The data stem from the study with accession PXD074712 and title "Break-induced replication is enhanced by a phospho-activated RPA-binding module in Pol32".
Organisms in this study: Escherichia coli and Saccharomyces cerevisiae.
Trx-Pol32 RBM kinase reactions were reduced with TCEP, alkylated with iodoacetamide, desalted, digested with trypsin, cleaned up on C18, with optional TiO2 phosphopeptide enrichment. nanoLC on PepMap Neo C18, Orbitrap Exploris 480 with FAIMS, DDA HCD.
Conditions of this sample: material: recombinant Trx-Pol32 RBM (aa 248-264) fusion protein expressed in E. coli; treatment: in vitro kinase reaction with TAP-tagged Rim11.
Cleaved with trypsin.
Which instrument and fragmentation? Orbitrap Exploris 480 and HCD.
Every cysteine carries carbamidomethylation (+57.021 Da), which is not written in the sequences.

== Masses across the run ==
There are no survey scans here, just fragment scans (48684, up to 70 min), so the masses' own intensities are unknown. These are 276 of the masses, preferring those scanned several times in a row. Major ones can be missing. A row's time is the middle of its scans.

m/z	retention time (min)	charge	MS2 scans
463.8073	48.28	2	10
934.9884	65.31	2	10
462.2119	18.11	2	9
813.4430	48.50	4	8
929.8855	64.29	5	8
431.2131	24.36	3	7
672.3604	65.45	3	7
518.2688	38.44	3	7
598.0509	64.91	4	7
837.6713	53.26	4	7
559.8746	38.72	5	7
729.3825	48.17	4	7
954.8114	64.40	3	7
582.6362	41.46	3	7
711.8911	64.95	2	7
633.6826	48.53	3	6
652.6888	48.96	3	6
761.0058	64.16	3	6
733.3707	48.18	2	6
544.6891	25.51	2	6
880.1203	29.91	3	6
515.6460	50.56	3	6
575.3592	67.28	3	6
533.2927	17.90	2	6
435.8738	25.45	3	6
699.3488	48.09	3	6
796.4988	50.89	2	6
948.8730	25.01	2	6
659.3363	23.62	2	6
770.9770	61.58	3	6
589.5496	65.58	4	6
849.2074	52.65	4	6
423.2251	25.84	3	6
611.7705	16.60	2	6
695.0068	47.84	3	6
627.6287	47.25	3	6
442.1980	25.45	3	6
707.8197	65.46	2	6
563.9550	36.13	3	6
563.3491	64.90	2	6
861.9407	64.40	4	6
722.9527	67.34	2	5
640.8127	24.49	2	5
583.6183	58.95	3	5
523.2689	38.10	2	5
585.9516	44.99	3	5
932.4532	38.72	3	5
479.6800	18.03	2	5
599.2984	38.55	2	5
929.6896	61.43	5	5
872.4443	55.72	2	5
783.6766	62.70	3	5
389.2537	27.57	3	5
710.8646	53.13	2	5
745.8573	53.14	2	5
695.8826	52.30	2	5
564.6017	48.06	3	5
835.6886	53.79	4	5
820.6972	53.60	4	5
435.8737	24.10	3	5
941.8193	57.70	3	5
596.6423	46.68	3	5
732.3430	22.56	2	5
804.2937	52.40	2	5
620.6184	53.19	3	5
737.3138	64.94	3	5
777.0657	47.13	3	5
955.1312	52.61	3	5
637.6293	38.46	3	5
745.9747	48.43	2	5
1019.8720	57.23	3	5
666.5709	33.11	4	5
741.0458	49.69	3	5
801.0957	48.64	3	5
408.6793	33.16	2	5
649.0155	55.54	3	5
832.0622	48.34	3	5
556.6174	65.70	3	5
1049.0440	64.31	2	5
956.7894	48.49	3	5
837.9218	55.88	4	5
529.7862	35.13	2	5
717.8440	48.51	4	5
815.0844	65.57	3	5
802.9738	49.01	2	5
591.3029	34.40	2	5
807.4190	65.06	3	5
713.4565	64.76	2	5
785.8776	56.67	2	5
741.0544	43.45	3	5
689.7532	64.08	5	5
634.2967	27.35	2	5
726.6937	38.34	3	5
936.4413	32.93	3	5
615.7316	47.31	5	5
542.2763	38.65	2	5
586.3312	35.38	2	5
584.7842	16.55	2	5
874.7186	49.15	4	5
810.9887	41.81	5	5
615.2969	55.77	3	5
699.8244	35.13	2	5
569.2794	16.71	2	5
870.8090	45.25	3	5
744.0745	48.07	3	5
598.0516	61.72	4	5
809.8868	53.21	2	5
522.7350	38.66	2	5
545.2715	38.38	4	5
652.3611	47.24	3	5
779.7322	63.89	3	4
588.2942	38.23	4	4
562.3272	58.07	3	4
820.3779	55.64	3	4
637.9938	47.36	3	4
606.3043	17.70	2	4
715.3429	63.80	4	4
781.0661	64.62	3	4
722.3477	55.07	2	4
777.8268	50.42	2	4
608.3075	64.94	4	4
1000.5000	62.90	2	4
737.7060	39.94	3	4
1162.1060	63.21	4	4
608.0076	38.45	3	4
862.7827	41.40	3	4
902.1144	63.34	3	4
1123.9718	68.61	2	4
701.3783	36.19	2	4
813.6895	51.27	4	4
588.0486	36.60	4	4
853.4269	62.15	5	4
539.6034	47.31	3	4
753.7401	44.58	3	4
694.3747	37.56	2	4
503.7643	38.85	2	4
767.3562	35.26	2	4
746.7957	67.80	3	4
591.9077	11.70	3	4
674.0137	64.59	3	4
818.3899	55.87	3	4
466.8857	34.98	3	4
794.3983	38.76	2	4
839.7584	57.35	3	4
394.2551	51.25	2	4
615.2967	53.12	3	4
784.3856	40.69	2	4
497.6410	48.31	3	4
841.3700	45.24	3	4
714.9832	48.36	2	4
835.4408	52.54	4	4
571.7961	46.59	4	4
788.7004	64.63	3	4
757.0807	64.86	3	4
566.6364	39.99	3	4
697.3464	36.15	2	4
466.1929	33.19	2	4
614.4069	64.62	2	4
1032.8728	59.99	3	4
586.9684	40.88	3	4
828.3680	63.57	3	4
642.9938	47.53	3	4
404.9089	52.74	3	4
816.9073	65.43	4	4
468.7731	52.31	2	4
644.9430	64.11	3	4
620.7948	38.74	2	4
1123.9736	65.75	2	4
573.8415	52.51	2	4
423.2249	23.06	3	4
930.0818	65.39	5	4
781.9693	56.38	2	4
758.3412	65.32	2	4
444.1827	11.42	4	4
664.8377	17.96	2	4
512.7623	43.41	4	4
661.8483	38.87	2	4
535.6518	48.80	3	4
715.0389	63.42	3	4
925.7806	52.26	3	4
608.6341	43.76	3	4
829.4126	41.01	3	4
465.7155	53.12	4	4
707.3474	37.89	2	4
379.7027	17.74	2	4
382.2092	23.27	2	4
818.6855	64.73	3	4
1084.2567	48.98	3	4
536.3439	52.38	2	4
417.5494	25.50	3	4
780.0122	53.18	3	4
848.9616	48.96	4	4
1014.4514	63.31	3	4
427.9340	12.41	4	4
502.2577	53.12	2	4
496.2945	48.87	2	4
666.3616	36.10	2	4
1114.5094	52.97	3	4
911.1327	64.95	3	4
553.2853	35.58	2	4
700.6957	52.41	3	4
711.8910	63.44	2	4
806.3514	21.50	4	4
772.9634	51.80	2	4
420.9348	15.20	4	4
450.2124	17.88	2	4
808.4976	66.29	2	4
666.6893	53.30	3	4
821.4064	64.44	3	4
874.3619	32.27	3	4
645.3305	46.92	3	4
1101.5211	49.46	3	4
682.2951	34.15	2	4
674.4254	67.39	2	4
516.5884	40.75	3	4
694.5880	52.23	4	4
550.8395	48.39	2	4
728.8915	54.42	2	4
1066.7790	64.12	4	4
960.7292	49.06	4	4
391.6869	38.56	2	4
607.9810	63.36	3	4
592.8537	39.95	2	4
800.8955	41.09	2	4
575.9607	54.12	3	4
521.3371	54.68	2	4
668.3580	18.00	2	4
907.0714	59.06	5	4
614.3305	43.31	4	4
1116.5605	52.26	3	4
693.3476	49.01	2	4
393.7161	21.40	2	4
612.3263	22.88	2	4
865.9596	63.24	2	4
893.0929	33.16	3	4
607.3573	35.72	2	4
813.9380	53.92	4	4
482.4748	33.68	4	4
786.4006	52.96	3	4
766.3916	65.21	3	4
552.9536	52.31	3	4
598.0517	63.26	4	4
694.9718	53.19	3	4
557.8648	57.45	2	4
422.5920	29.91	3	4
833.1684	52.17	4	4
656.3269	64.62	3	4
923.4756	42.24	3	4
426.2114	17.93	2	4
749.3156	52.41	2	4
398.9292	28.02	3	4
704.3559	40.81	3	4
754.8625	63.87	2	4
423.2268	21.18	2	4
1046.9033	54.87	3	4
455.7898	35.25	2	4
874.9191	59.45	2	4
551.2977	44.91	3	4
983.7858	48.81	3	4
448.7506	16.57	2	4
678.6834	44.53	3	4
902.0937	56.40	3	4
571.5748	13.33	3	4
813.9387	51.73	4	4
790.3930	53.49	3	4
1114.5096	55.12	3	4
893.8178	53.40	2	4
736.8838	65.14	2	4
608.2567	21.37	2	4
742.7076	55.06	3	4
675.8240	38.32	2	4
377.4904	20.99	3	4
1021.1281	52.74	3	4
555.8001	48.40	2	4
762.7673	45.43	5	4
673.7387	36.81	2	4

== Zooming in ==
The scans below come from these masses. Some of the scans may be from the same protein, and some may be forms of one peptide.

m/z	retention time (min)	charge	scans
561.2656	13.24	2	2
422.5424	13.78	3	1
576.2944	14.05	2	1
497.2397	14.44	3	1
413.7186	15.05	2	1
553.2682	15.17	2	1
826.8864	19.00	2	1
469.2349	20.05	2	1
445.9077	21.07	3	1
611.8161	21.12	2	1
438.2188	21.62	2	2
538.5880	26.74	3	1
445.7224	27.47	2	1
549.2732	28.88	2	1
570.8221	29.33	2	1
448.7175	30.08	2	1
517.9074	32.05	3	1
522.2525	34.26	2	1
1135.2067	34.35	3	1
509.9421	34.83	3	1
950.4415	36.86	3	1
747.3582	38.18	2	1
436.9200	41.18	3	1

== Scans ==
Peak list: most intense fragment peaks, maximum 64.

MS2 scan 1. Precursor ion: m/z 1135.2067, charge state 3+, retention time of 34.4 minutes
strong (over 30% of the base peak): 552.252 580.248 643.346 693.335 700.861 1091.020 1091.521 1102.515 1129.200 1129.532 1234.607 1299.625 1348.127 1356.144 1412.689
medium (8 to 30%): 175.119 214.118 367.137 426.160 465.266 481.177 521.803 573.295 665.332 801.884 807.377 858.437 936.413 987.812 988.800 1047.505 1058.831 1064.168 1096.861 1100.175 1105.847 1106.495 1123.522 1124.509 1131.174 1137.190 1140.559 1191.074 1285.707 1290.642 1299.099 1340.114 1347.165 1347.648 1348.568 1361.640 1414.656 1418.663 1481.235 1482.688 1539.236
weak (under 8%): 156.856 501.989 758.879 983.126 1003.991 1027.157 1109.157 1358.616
Assigned peaks:
175.12  y1
573.30  y5
465.27  y8++
521.80  y9++
1285.71  y11
643.35  y11++
700.86  y12++
801.88  y14++
858.44  y15++
1003.99  y17++
1047.51  y18++
1091.02  y19++
1140.56  y20++
1191.07  y21++
1234.61  y22++
1299.10  y23++
1356.14  y24++
1412.69  y25++
1481.24  y26++
1064.17  y28+++
214.12  b2
580.25  b5
693.34  b6
807.38  b7
936.41  b8
1124.51  b10
1347.65  y24-NH3++
426.16  b4-NH3
1106.50  b10-H2O
552.25  a5
665.33  a6
1129.20  precursor-H2O+++
1129.53  precursor-NH3+++
367.14  internal-NDH
481.18  internal-NNDH
1091.52  y19++ 13C
Call: VNNDHINESTVSSQYLSDDNELSLRPATER
Conf.: secure, 99%
Protein: Transposon Ty2-LR1 Gag polyprotein (TY2A-LR1, P0C2J4, Saccharomyces cerevisiae) (or a close relative)

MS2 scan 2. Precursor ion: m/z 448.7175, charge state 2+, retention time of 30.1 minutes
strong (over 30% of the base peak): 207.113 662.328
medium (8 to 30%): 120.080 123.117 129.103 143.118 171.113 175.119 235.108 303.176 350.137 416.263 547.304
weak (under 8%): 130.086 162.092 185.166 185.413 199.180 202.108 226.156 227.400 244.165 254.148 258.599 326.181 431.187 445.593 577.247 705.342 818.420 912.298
Assigned peaks:
175.12  y1
303.18  y2
416.26  y3
547.30  y4
662.33  y5
235.11  b2
350.14  b3
207.11  a2
120.08  immonium F
Call: SFDMLQR
Conf.: secure, 99%
Protein: DNA polymerase III subunit alpha (dnaE, P10443)

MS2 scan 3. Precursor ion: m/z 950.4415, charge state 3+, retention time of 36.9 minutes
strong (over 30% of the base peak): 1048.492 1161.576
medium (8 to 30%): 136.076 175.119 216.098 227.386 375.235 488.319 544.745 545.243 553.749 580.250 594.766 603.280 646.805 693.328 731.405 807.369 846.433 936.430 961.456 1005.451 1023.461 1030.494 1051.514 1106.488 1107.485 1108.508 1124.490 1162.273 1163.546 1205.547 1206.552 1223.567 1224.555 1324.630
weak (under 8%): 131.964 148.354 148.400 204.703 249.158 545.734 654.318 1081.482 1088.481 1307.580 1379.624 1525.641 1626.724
Against scan 1, this peptide measures about 554.30 Da lighter. The peaks in common include scan 1's b5, b6, b7, b8, b10 and y1. Moved by the same mass: scan 1's y11 to 731.41 (y6 here).
Assigned peaks:
175.12  y1
375.24  y3
488.32  y4
731.41  y6
846.43  y7
961.46  y8
1048.49  y9
1161.58  y10
1324.63  y11
580.25  b5
693.33  b6
807.37  b7
936.43  b8
1023.46  b9
1124.49  b10
1223.57  b11
1030.49  y9-H2O
654.32  y11-NH3++
1005.45  b9-H2O
1106.49  b10-H2O
1107.49  b10-NH3
553.75  b10-H2O++
1205.55  b11-H2O
1206.55  b11-NH3
603.28  b11-H2O++
646.81  b12-H2O++
1379.62  b13-H2O
216.10  internal-SQ
136.08  immonium Y
Call: VNNDHINESTVSSQYLSDDNELSLR
Conf.: secure, 99%
Protein: Transposon Ty2-LR1 Gag polyprotein (TY2A-LR1, P0C2J4, Saccharomyces cerevisiae) (or a close relative)

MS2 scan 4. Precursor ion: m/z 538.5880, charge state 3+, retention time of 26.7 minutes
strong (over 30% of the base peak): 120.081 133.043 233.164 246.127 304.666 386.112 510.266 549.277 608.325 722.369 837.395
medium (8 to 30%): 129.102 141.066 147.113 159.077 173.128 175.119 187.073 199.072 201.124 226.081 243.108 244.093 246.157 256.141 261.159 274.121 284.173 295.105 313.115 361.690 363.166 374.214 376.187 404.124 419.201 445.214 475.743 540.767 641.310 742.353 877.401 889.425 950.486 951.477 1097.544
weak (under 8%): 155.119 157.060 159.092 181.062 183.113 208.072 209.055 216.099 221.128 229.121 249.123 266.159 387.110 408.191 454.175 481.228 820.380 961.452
Assigned peaks:
175.12  y1
246.16  y2
374.21  y3
256.14  y4++
608.33  y5
304.67  y5++
722.37  y6
361.69  y6++
837.40  y7
419.20  y7++
950.49  y8
475.74  y8++
1097.54  y9
549.28  y9++
244.09  b2
404.12  b3
540.77  y9-NH3++
226.08  b2-H2O
386.11  b3-H2O
216.10  a2
233.16  internal-IF-CO
246.13  internal-CI-CO
261.16  internal-IF
274.12  internal-CI
376.19  internal-FLD
120.08  immonium F
133.04  immonium C(cam)
Call: ENCIFLDNPHQAR
Conf.: secure, 99%
Protein: Type II NADH:quinone oxidoreductase (ndh, P00393)

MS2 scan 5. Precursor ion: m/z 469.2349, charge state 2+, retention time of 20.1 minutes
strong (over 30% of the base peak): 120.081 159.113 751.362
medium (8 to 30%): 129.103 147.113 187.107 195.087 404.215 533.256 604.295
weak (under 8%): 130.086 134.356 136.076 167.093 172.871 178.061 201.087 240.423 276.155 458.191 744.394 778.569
Assigned peaks:
147.11  y1
276.16  y2
404.22  y4
533.26  y5
604.30  y6
751.36  y7
187.11  b2
129.10  y1-H2O
130.09  y1-NH3
159.11  a2
201.09  internal-AE
120.08  immonium F
Call: SVFAEGAEK
Conf.: secure, 99%
Protein: DNA polymerase III subunit alpha (dnaE, P10443)

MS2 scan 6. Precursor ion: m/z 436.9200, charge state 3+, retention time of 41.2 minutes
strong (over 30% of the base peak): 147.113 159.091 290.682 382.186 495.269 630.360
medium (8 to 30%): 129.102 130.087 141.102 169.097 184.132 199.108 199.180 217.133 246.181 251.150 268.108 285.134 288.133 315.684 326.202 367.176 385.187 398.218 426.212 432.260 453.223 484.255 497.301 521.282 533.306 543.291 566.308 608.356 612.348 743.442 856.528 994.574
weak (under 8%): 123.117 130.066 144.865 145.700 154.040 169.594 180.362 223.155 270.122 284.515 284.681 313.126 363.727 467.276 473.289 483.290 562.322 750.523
Assigned peaks:
147.11  y1
246.18  y2
432.26  y3
533.31  y4
630.36  y5
315.68  y5++
743.44  y6
856.53  y7
497.30  y8++
169.10  b2
453.22  b4
566.31  b5
129.10  y1-H2O
130.09  y1-NH3
612.35  y5-H2O
562.32  y9-NH3++
141.10  a2
199.11  internal-PT
223.16  internal-HL-CO
251.15  internal-HL
270.12  internal-TW-H2O
285.13  internal-FH
288.13  internal-TW
367.18  internal-PTW-H2O
382.19  internal-PFH
385.19  internal-PTW
398.22  internal-FHL
484.26  internal-PTWV
495.27  internal-PFHL
608.36  internal-PFHLL
159.09  immonium W
Call: APFHLLPTWVK
Conf.: secure, 99%
Protein: Transposon Ty2-LR1 Gag polyprotein (TY2A-LR1, P0C2J4, Saccharomyces cerevisiae) (or a close relative)

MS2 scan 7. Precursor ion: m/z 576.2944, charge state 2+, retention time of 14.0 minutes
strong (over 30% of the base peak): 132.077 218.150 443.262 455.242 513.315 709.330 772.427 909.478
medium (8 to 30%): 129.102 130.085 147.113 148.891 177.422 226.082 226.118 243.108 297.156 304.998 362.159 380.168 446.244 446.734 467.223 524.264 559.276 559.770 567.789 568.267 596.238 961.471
Assigned peaks:
147.11  y1
218.15  y2
443.26  y4
772.43  y7
909.48  y8
455.24  y8++
243.11  b2
380.17  b3
596.24  b5
709.33  b6
129.10  y1-H2O
130.09  y1-NH3
446.73  y8-NH3++
226.08  b2-NH3
362.16  b3-H2O
226.12  internal-PQ
297.16  internal-PQA
467.22  internal-HSEI
Call: NQHSEIPQAK
Conf.: secure, 99%
Protein: Transposon Ty2-LR1 Gag polyprotein (TY2A-LR1, P0C2J4, Saccharomyces cerevisiae) (or a close relative)

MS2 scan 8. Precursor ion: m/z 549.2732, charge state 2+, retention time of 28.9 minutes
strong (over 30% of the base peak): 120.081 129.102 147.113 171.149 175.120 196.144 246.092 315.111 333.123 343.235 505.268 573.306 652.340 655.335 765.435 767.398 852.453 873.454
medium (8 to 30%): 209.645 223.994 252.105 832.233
Assigned peaks:
175.12  y1
505.27  y5
652.34  y6
765.44  y7
852.45  y8
246.09  b2
333.12  b3
315.11  b3-H2O
120.08  immonium F
Call: MNSLFASTAR
Conf.: secure, 99%
Protein: Ribosomal RNA large subunit methyltransferase K/L (rlmL, Q8XDB2)

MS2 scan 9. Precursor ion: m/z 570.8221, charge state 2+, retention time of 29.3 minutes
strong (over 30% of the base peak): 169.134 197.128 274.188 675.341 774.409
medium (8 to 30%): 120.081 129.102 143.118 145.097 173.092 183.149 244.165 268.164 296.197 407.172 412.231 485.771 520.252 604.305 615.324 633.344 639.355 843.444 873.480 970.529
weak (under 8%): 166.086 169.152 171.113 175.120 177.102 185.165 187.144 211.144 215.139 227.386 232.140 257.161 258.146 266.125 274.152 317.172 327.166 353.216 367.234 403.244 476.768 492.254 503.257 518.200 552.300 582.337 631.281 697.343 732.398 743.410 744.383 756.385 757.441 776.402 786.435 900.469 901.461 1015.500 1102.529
Assigned peaks:
175.12  y1
274.19  y2
503.26  y4
604.31  y5
675.34  y6
774.41  y7
873.48  y8
970.53  y9
485.77  y9++
171.11  b2
268.16  b3
367.23  b4
257.16  y2-NH3
476.77  y9-H2O++
143.12  a2
145.10  internal-AT-CO
169.13  internal-PV-CO
173.09  internal-AT
183.15  internal-LP-CO
197.13  internal-PV
211.14  internal-LP
296.20  internal-PVV
Call: GLPVVATNDVR
Conf.: secure, 99%
Protein: DNA polymerase III subunit alpha (dnaE, P10443)

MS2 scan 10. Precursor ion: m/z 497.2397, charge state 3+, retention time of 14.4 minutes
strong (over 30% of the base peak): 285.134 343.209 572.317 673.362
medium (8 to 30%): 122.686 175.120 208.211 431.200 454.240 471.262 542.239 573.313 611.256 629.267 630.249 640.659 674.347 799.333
Assigned peaks:
175.12  y1
343.21  y3
471.26  y4
572.32  y5
673.36  y6
285.13  b2
542.24  b4
629.27  b5
454.24  y4-NH3
611.26  b5-H2O
799.33  b7-H2O
Call: HFEQSSTTTQPAR
Conf.: secure, 99%
Protein: Cytochrome bd-I ubiquinol oxidase subunit 1 (cydA, P0ABJ9)

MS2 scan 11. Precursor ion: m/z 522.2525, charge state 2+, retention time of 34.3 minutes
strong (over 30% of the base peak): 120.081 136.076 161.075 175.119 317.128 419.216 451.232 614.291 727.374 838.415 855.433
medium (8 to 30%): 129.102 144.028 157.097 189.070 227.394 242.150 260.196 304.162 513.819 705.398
Assigned peaks:
175.12  y1
304.16  y2
451.23  y3
614.29  y4
727.37  y5
855.43  y6
189.07  b2
317.13  b3
838.42  y6-NH3
419.22  y6-H2O++
161.08  a2
242.15  internal-QL
120.08  immonium F
136.08  immonium Y
Call: GMQLYFER
Conf.: secure, 99%
Protein: Aminopeptidase N (pepN, P04825)

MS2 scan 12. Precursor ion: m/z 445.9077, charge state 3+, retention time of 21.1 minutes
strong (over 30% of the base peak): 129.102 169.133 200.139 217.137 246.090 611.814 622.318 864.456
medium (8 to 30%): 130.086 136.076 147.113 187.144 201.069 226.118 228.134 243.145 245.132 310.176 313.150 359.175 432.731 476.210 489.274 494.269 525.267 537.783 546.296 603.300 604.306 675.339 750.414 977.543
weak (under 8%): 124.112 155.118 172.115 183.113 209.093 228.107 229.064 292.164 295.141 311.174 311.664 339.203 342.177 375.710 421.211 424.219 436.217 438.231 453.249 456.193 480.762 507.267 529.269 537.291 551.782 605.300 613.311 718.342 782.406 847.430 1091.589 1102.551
Assigned peaks:
147.11  y1
310.18  y2
438.23  y3
525.27  y4
622.32  y5
311.66  y5++
750.41  y6
375.71  y6++
864.46  y7
432.73  y7++
977.54  y8
489.27  y8++
1091.59  y9
546.30  y9++
611.81  y10++
245.13  b2
359.18  b3
129.10  y1-H2O
130.09  y1-NH3
292.16  y2-H2O
421.21  y3-NH3
604.31  y5-H2O
605.30  y5-NH3
847.43  y7-NH3
424.22  y7-NH3++
480.76  y8-NH3++
537.29  y9-H2O++
537.78  y9-NH3++
603.30  y10-NH3++
217.14  a2
200.14  internal-NL-CO
228.13  internal-NL
243.15  internal-NK
246.09  internal-MN
295.14  internal-PSQ-H2O
313.15  internal-PSQ
342.18  internal-NLN
476.21  internal-PSQY
136.08  immonium Y
Call: IMNLNKPSQYK
Conf.: secure, 99%
Protein: Transposon Ty2-LR1 Gag polyprotein (TY2A-LR1, P0C2J4, Saccharomyces cerevisiae) (or a close relative)

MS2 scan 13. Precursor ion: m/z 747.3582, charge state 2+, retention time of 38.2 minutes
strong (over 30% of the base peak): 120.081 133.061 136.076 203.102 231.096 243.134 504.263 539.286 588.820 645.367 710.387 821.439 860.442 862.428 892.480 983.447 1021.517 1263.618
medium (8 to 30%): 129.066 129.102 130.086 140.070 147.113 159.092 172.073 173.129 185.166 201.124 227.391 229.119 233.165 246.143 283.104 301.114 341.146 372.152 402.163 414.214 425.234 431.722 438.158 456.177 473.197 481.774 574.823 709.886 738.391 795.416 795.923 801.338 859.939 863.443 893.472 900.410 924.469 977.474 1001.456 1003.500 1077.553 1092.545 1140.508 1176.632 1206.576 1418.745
Assigned peaks:
147.11  y1
504.26  y4
821.44  y7
892.48  y8
1021.52  y9
1092.55  y10
1206.58  y11
1263.62  y12
231.10  b2
402.16  b4
473.20  b5
129.10  y1-H2O
130.09  y1-NH3
1003.50  y9-H2O
456.18  b5-NH3
203.10  a2
283.10  internal-EGN-H2O
301.11  internal-EGN
372.15  internal-EGNA
120.08  immonium F
Call: TEGNAEAGFLDLEK
Conf.: secure, 99%
Protein: Protein InaA (inaA, P27294)
Probable second peptide in the scan: LYHEEEVTVYDPQDVEFK/3 at m/z 747.35, with b3 414.21, b6 801.34, y7 862.43, b7 900.41, b8 1001.46

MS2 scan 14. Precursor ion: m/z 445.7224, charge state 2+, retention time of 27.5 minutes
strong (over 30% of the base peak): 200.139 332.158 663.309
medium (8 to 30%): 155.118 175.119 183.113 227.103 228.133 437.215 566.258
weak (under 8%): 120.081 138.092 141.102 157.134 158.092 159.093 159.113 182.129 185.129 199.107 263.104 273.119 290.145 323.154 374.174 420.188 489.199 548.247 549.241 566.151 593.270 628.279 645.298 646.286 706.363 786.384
Assigned peaks:
175.12  y1
290.15  y2
437.22  y3
566.26  y4
663.31  y5
332.16  y5++
228.13  b2
158.09  y1-NH3
273.12  y2-NH3
420.19  y3-NH3
548.25  y4-H2O
645.30  y5-H2O
646.29  y5-NH3
323.15  y5-H2O++
200.14  a2
199.11  internal-PE-CO
227.10  internal-PE
263.10  internal-FD
489.20  internal-PEFD
120.08  immonium F
Call: NLPEFDR
Conf.: secure, 99%
Protein: Transposon Ty2-LR1 Gag polyprotein (TY2A-LR1, P0C2J4, Saccharomyces cerevisiae) (or a close relative)

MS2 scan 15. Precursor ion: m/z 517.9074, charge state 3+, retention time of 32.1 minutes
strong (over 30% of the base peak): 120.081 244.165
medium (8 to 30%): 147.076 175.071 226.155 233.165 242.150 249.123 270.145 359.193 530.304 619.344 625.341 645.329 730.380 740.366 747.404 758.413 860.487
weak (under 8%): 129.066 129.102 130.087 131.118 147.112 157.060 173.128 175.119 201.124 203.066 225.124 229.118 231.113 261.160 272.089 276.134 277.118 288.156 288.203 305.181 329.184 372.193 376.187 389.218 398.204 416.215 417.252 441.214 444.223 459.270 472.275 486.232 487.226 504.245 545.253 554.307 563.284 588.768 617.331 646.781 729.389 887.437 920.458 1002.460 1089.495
Assigned peaks:
175.12  y1
288.20  y2
554.31  y4
625.34  y5
740.37  y6
887.44  y7
444.22  y7++
1002.46  y8
1089.50  y9
545.25  y9++
588.77  y10++
261.16  b2
376.19  b3
233.17  a2
120.08  immonium F
Call: FIDSSDFDAHEIR
Conf.: secure, 99%
Protein: DNA polymerase III subunit alpha (dnaE, P10443)

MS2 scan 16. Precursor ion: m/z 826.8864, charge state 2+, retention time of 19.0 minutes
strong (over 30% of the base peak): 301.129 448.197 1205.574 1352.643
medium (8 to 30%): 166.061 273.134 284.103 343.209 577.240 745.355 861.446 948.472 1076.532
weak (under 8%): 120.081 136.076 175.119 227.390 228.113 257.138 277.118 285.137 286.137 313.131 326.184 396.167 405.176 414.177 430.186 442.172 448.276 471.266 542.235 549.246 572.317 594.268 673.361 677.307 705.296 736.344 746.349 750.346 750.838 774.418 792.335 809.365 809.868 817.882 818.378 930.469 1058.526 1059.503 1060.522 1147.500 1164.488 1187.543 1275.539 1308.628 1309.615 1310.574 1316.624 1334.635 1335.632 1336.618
Compared with scan 10, the neutral mass is about 163.06 Da heavier. Recurring here: that scan's y1, y3, y4, y5 and y6. Shifted by that mass: scan 10's b2 to 448.20 (b3 here), b4 to 705.30 (b5 here), b5 to 792.34 (b6 here).
Assigned peaks:
175.12  y1
343.21  y3
471.27  y4
572.32  y5
673.36  y6
861.45  y8
948.47  y9
1076.53  y10
1205.57  y11
1352.64  y12
745.36  y13++
301.13  b2
448.20  b3
577.24  b4
705.30  b5
792.34  b6
1310.57  b11
326.18  y3-NH3
930.47  y9-H2O
1058.53  y10-H2O
1059.50  y10-NH3
1334.64  y12-H2O
736.34  y13-H2O++
430.19  b3-H2O
1164.49  b10-H2O
273.13  a2
549.25  a4
677.31  a5
817.88  precursor-H2O++
818.38  precursor-NH3++
277.12  internal-FE
396.17  internal-HFE-H2O
405.18  internal-FEQ
414.18  internal-HFE
542.24  internal-HFEQ
120.08  immonium F
136.08  immonium Y
1335.63  y12-H2O 13C
Call: YHFEQSSTTTQPAR
Conf.: secure, 99%
Protein: Cytochrome bd-I ubiquinol oxidase subunit 1 (cydA, P0ABJ9)

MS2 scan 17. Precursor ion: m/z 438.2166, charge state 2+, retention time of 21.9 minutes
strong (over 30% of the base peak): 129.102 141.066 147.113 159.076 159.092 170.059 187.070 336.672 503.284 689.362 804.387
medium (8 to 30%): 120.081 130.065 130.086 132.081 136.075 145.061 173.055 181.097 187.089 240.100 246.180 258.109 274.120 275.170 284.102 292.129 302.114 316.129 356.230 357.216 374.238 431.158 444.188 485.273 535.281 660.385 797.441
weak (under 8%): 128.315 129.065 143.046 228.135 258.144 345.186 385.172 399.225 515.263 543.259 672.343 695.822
Assigned peaks:
147.11  y1
246.18  y2
374.24  y3
503.28  y4
689.36  y5
345.19  y5++
804.39  y6
187.07  b2
129.10  y1-H2O
130.09  y1-NH3
356.23  y3-H2O
357.22  y3-NH3
485.27  y4-H2O
672.34  y5-NH3
336.67  y5-NH3++
159.08  a2
228.14  internal-QV
240.10  internal-EQ-H2O
258.11  internal-EQ
274.12  internal-DW-CO
302.11  internal-DW
316.13  internal-WE
431.16  internal-DWE
444.19  internal-WEQ
543.26  internal-WEQV
159.09  immonium W
Call: ADWEQVK
Conf.: secure, 99%
Protein: Protein InaA (inaA, P27294)

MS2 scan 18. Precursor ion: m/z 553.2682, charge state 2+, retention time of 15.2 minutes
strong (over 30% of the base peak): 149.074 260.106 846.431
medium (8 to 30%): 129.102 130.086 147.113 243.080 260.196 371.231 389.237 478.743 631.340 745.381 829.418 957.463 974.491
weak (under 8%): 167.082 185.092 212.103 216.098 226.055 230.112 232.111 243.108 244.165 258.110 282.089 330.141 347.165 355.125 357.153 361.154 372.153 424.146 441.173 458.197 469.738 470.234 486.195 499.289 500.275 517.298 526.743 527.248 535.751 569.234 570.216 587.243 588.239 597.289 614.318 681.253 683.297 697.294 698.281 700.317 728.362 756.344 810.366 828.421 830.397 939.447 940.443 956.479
Assigned peaks:
147.11  y1
260.20  y2
389.24  y3
517.30  y4
631.34  y5
745.38  y6
846.43  y7
974.49  y8
260.11  b2
361.15  b3
129.10  y1-H2O
130.09  y1-NH3
371.23  y3-H2O
499.29  y4-H2O
500.28  y4-NH3
614.32  y5-NH3
728.36  y6-NH3
828.42  y7-H2O
956.48  y8-H2O
957.46  y8-NH3
478.74  y8-H2O++
243.08  b2-NH3
232.11  a2
212.10  internal-QT-H2O
216.10  internal-TN
230.11  internal-QT
243.11  internal-NQ
258.11  internal-QE
330.14  internal-TNN
357.15  internal-NNQ
372.15  internal-NQE
458.20  internal-QTNN
486.20  internal-NNQE
Call: MQTNNQELK
Conf.: secure, 99%
Protein: Transposon Ty2-LR1 Gag polyprotein (TY2A-LR1, P0C2J4, Saccharomyces cerevisiae) (or a close relative)

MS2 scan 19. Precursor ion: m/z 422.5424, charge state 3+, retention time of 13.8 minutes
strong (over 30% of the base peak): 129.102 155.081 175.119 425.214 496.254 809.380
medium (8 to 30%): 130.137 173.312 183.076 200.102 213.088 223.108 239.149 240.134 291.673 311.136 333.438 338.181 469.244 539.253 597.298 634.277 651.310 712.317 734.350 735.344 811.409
Assigned peaks:
175.12  y1
338.18  y2
425.21  y3
496.25  y4
597.30  y5
712.32  y6
809.38  y7
469.24  y8++
183.08  b2-H2O
311.14  b3-H2O
651.31  b6-H2O
200.10  internal-AQ
213.09  internal-PD
Call: EAQKPDTASYR
Conf.: secure, 99%
Protein: Phosphatidylserine decarboxylase proenzyme (psd, P0A8K3)

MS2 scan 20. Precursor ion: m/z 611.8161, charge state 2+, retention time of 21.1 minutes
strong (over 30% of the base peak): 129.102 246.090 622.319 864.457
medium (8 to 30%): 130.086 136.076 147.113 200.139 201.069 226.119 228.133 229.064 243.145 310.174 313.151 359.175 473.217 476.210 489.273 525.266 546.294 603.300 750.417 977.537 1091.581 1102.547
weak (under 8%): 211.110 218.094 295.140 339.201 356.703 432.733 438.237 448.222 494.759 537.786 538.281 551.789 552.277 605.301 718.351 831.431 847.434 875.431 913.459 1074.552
Relative to scan 12, the neutral mass is about 113.08 Da lighter. The peaks in common include scan 12's y5, y6, y7, y7++, y8, y8++, y9 and y9++. Shifted by that mass: that scan's b3 to 246.09 (b2 here).
Assigned peaks:
147.11  y1
310.17  y2
438.24  y3
525.27  y4
622.32  y5
750.42  y6
864.46  y7
432.73  y7++
977.54  y8
489.27  y8++
1091.58  y9
546.29  y9++
246.09  b2
359.18  b3
473.22  b4
913.46  b8
129.10  y1-H2O
130.09  y1-NH3
605.30  y5-NH3
847.43  y7-NH3
1074.55  y9-NH3
537.79  y9-NH3++
229.06  b2-NH3
448.22  b8-H2O++
218.09  a2
603.30  precursor-NH3++
200.14  internal-NL-CO
228.13  internal-NL
243.15  internal-NK
295.14  internal-PSQ-H2O
313.15  internal-PSQ
476.21  internal-PSQY
136.08  immonium Y
Call: MNLNKPSQYK
Conf.: secure, 99%
Protein: Transposon Ty2-LR1 Gag polyprotein (TY2A-LR1, P0C2J4, Saccharomyces cerevisiae) (or a close relative)

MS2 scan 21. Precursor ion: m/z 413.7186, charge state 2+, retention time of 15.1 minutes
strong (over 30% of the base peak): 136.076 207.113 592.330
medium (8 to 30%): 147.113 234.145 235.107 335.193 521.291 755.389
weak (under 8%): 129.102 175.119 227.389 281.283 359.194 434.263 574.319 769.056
Assigned peaks:
147.11  y1
234.15  y2
335.19  y3
434.26  y4
521.29  y5
592.33  y6
755.39  y7
235.11  b2
129.10  y1-H2O
574.32  y6-H2O
207.11  a2
359.19  internal-ASVT
136.08  immonium Y
Call: AYASVTSK
Conf.: secure, 99%
Protein: Transposon Ty2-LR1 Gag polyprotein (TY2A-LR1, P0C2J4, Saccharomyces cerevisiae) (or a close relative)

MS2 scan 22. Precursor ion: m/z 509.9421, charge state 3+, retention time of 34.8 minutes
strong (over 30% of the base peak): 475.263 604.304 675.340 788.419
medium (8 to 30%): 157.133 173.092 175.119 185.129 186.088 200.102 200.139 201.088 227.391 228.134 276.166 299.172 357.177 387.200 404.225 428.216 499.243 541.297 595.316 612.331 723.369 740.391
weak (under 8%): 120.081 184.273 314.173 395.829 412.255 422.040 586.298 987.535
Assigned peaks:
175.12  y1
276.17  y2
404.23  y3
475.26  y4
604.30  y5
675.34  y6
788.42  y7
185.13  b2
299.17  b3
412.26  b4
541.30  b5
612.33  b6
740.39  b7
387.20  y3-NH3
586.30  y5-H2O
595.32  b6-NH3
723.37  b7-NH3
157.13  a2
173.09  internal-EA-CO
186.09  internal-AN
200.10  internal-AQ
200.14  internal-NL-CO
201.09  internal-EA
228.13  internal-NL
314.17  internal-LEA
357.18  internal-NLE
428.22  internal-ANLE
Call: IANLEAQLAEAQTR
Conf.: secure, 99%
Protein: Protein GrpE (grpE, Q7ABI1)

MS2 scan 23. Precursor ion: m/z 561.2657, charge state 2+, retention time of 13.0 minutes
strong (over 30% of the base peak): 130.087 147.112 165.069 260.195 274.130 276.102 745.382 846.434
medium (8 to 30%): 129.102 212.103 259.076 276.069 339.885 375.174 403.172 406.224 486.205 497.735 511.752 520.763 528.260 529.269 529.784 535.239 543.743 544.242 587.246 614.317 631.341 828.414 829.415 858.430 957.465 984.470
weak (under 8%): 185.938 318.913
Relative to scan 18, the neutral mass is about 16.00 Da heavier. Recurring here: that scan's y1, y2, y5, y6 and y7. Shifted by that mass: that scan's b2 to 276.10.
Assigned peaks:
147.11  y1
260.20  y2
631.34  y5
745.38  y6
846.43  y7
276.10  b2
129.10  y1-H2O
130.09  y1-NH3
614.32  y5-NH3
828.41  y7-H2O
829.42  y7-NH3
957.47  y8-NH3
212.10  b2-CH4SO
259.08  b2-NH3
529.27  precursor-CH4SO++
Call: M[+15.9949]QTNNQELK
Conf.: secure, 99%
Protein: Transposon Ty2-LR1 Gag polyprotein (TY2A-LR1, P0C2J4, Saccharomyces cerevisiae) (or a close relative)

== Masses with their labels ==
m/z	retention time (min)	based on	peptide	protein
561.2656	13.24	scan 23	M[+15.9949]QTNNQELK	TY2A-LR1 (or a close relative)
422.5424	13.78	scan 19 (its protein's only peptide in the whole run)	EAQKPDTASYR	psd (rests on one peptide)
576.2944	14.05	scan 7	NQHSEIPQAK	TY2A-LR1 (or a close relative)
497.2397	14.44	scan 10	HFEQSSTTTQPAR	cydA
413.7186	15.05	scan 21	AYASVTSK	TY2A-LR1 (or a close relative)
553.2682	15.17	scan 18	MQTNNQELK	TY2A-LR1 (or a close relative)
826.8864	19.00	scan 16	YHFEQSSTTTQPAR	cydA
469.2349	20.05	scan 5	SVFAEGAEK	dnaE
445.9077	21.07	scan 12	IMNLNKPSQYK	TY2A-LR1 (or a close relative)
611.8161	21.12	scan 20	MNLNKPSQYK	TY2A-LR1 (or a close relative)
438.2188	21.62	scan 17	ADWEQVK	inaA
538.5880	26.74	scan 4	ENCIFLDNPHQAR	ndh
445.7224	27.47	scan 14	NLPEFDR	TY2A-LR1 (or a close relative)
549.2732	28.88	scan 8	MNSLFASTAR	rlmL
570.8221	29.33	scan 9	GLPVVATNDVR	dnaE
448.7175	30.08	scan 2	SFDMLQR	dnaE
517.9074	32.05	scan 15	FIDSSDFDAHEIR	dnaE
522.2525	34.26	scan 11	GMQLYFER	pepN
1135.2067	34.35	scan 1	VNNDHINESTVSSQYLSDDNELSLRPATER	TY2A-LR1 (or a close relative)
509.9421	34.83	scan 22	IANLEAQLAEAQTR	grpE
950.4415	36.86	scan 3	VNNDHINESTVSSQYLSDDNELSLR	TY2A-LR1 (or a close relative)
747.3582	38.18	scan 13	TEGNAEAGFLDLEK	inaA
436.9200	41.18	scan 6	APFHLLPTWVK	TY2A-LR1 (or a close relative)

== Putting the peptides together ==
- Scans 1, 3, 6, 7, 12, 14, 18, 20, 21 and 23: 9 peptides of Transposon Ty2-LR1 Gag polyprotein (TY2A-LR1, P0C2J4, Saccharomyces cerevisiae). These scans cover residues 17-24, 39-45, 149-158, 224-234, 255-263, 348-358 and 408-437 of its 438 residues. Each could also come from a close relative.
- Scans 2, 5, 9 and 15: 4 peptides of DNA polymerase III subunit alpha (dnaE, P10443). These scans cover residues 193-216, 596-602 and 725-733 of its 1160 residues.
- Scans 10 and 16: 2 peptides of Cytochrome bd-I ubiquinol oxidase subunit 1 (cydA, P0ABJ9). These scans cover residues 509-522 of its 522 residues.
- Scans 13 and 17: 2 peptides of Protein InaA (inaA, P27294). These scans cover residues 163-176 and 204-210 of its 216 residues.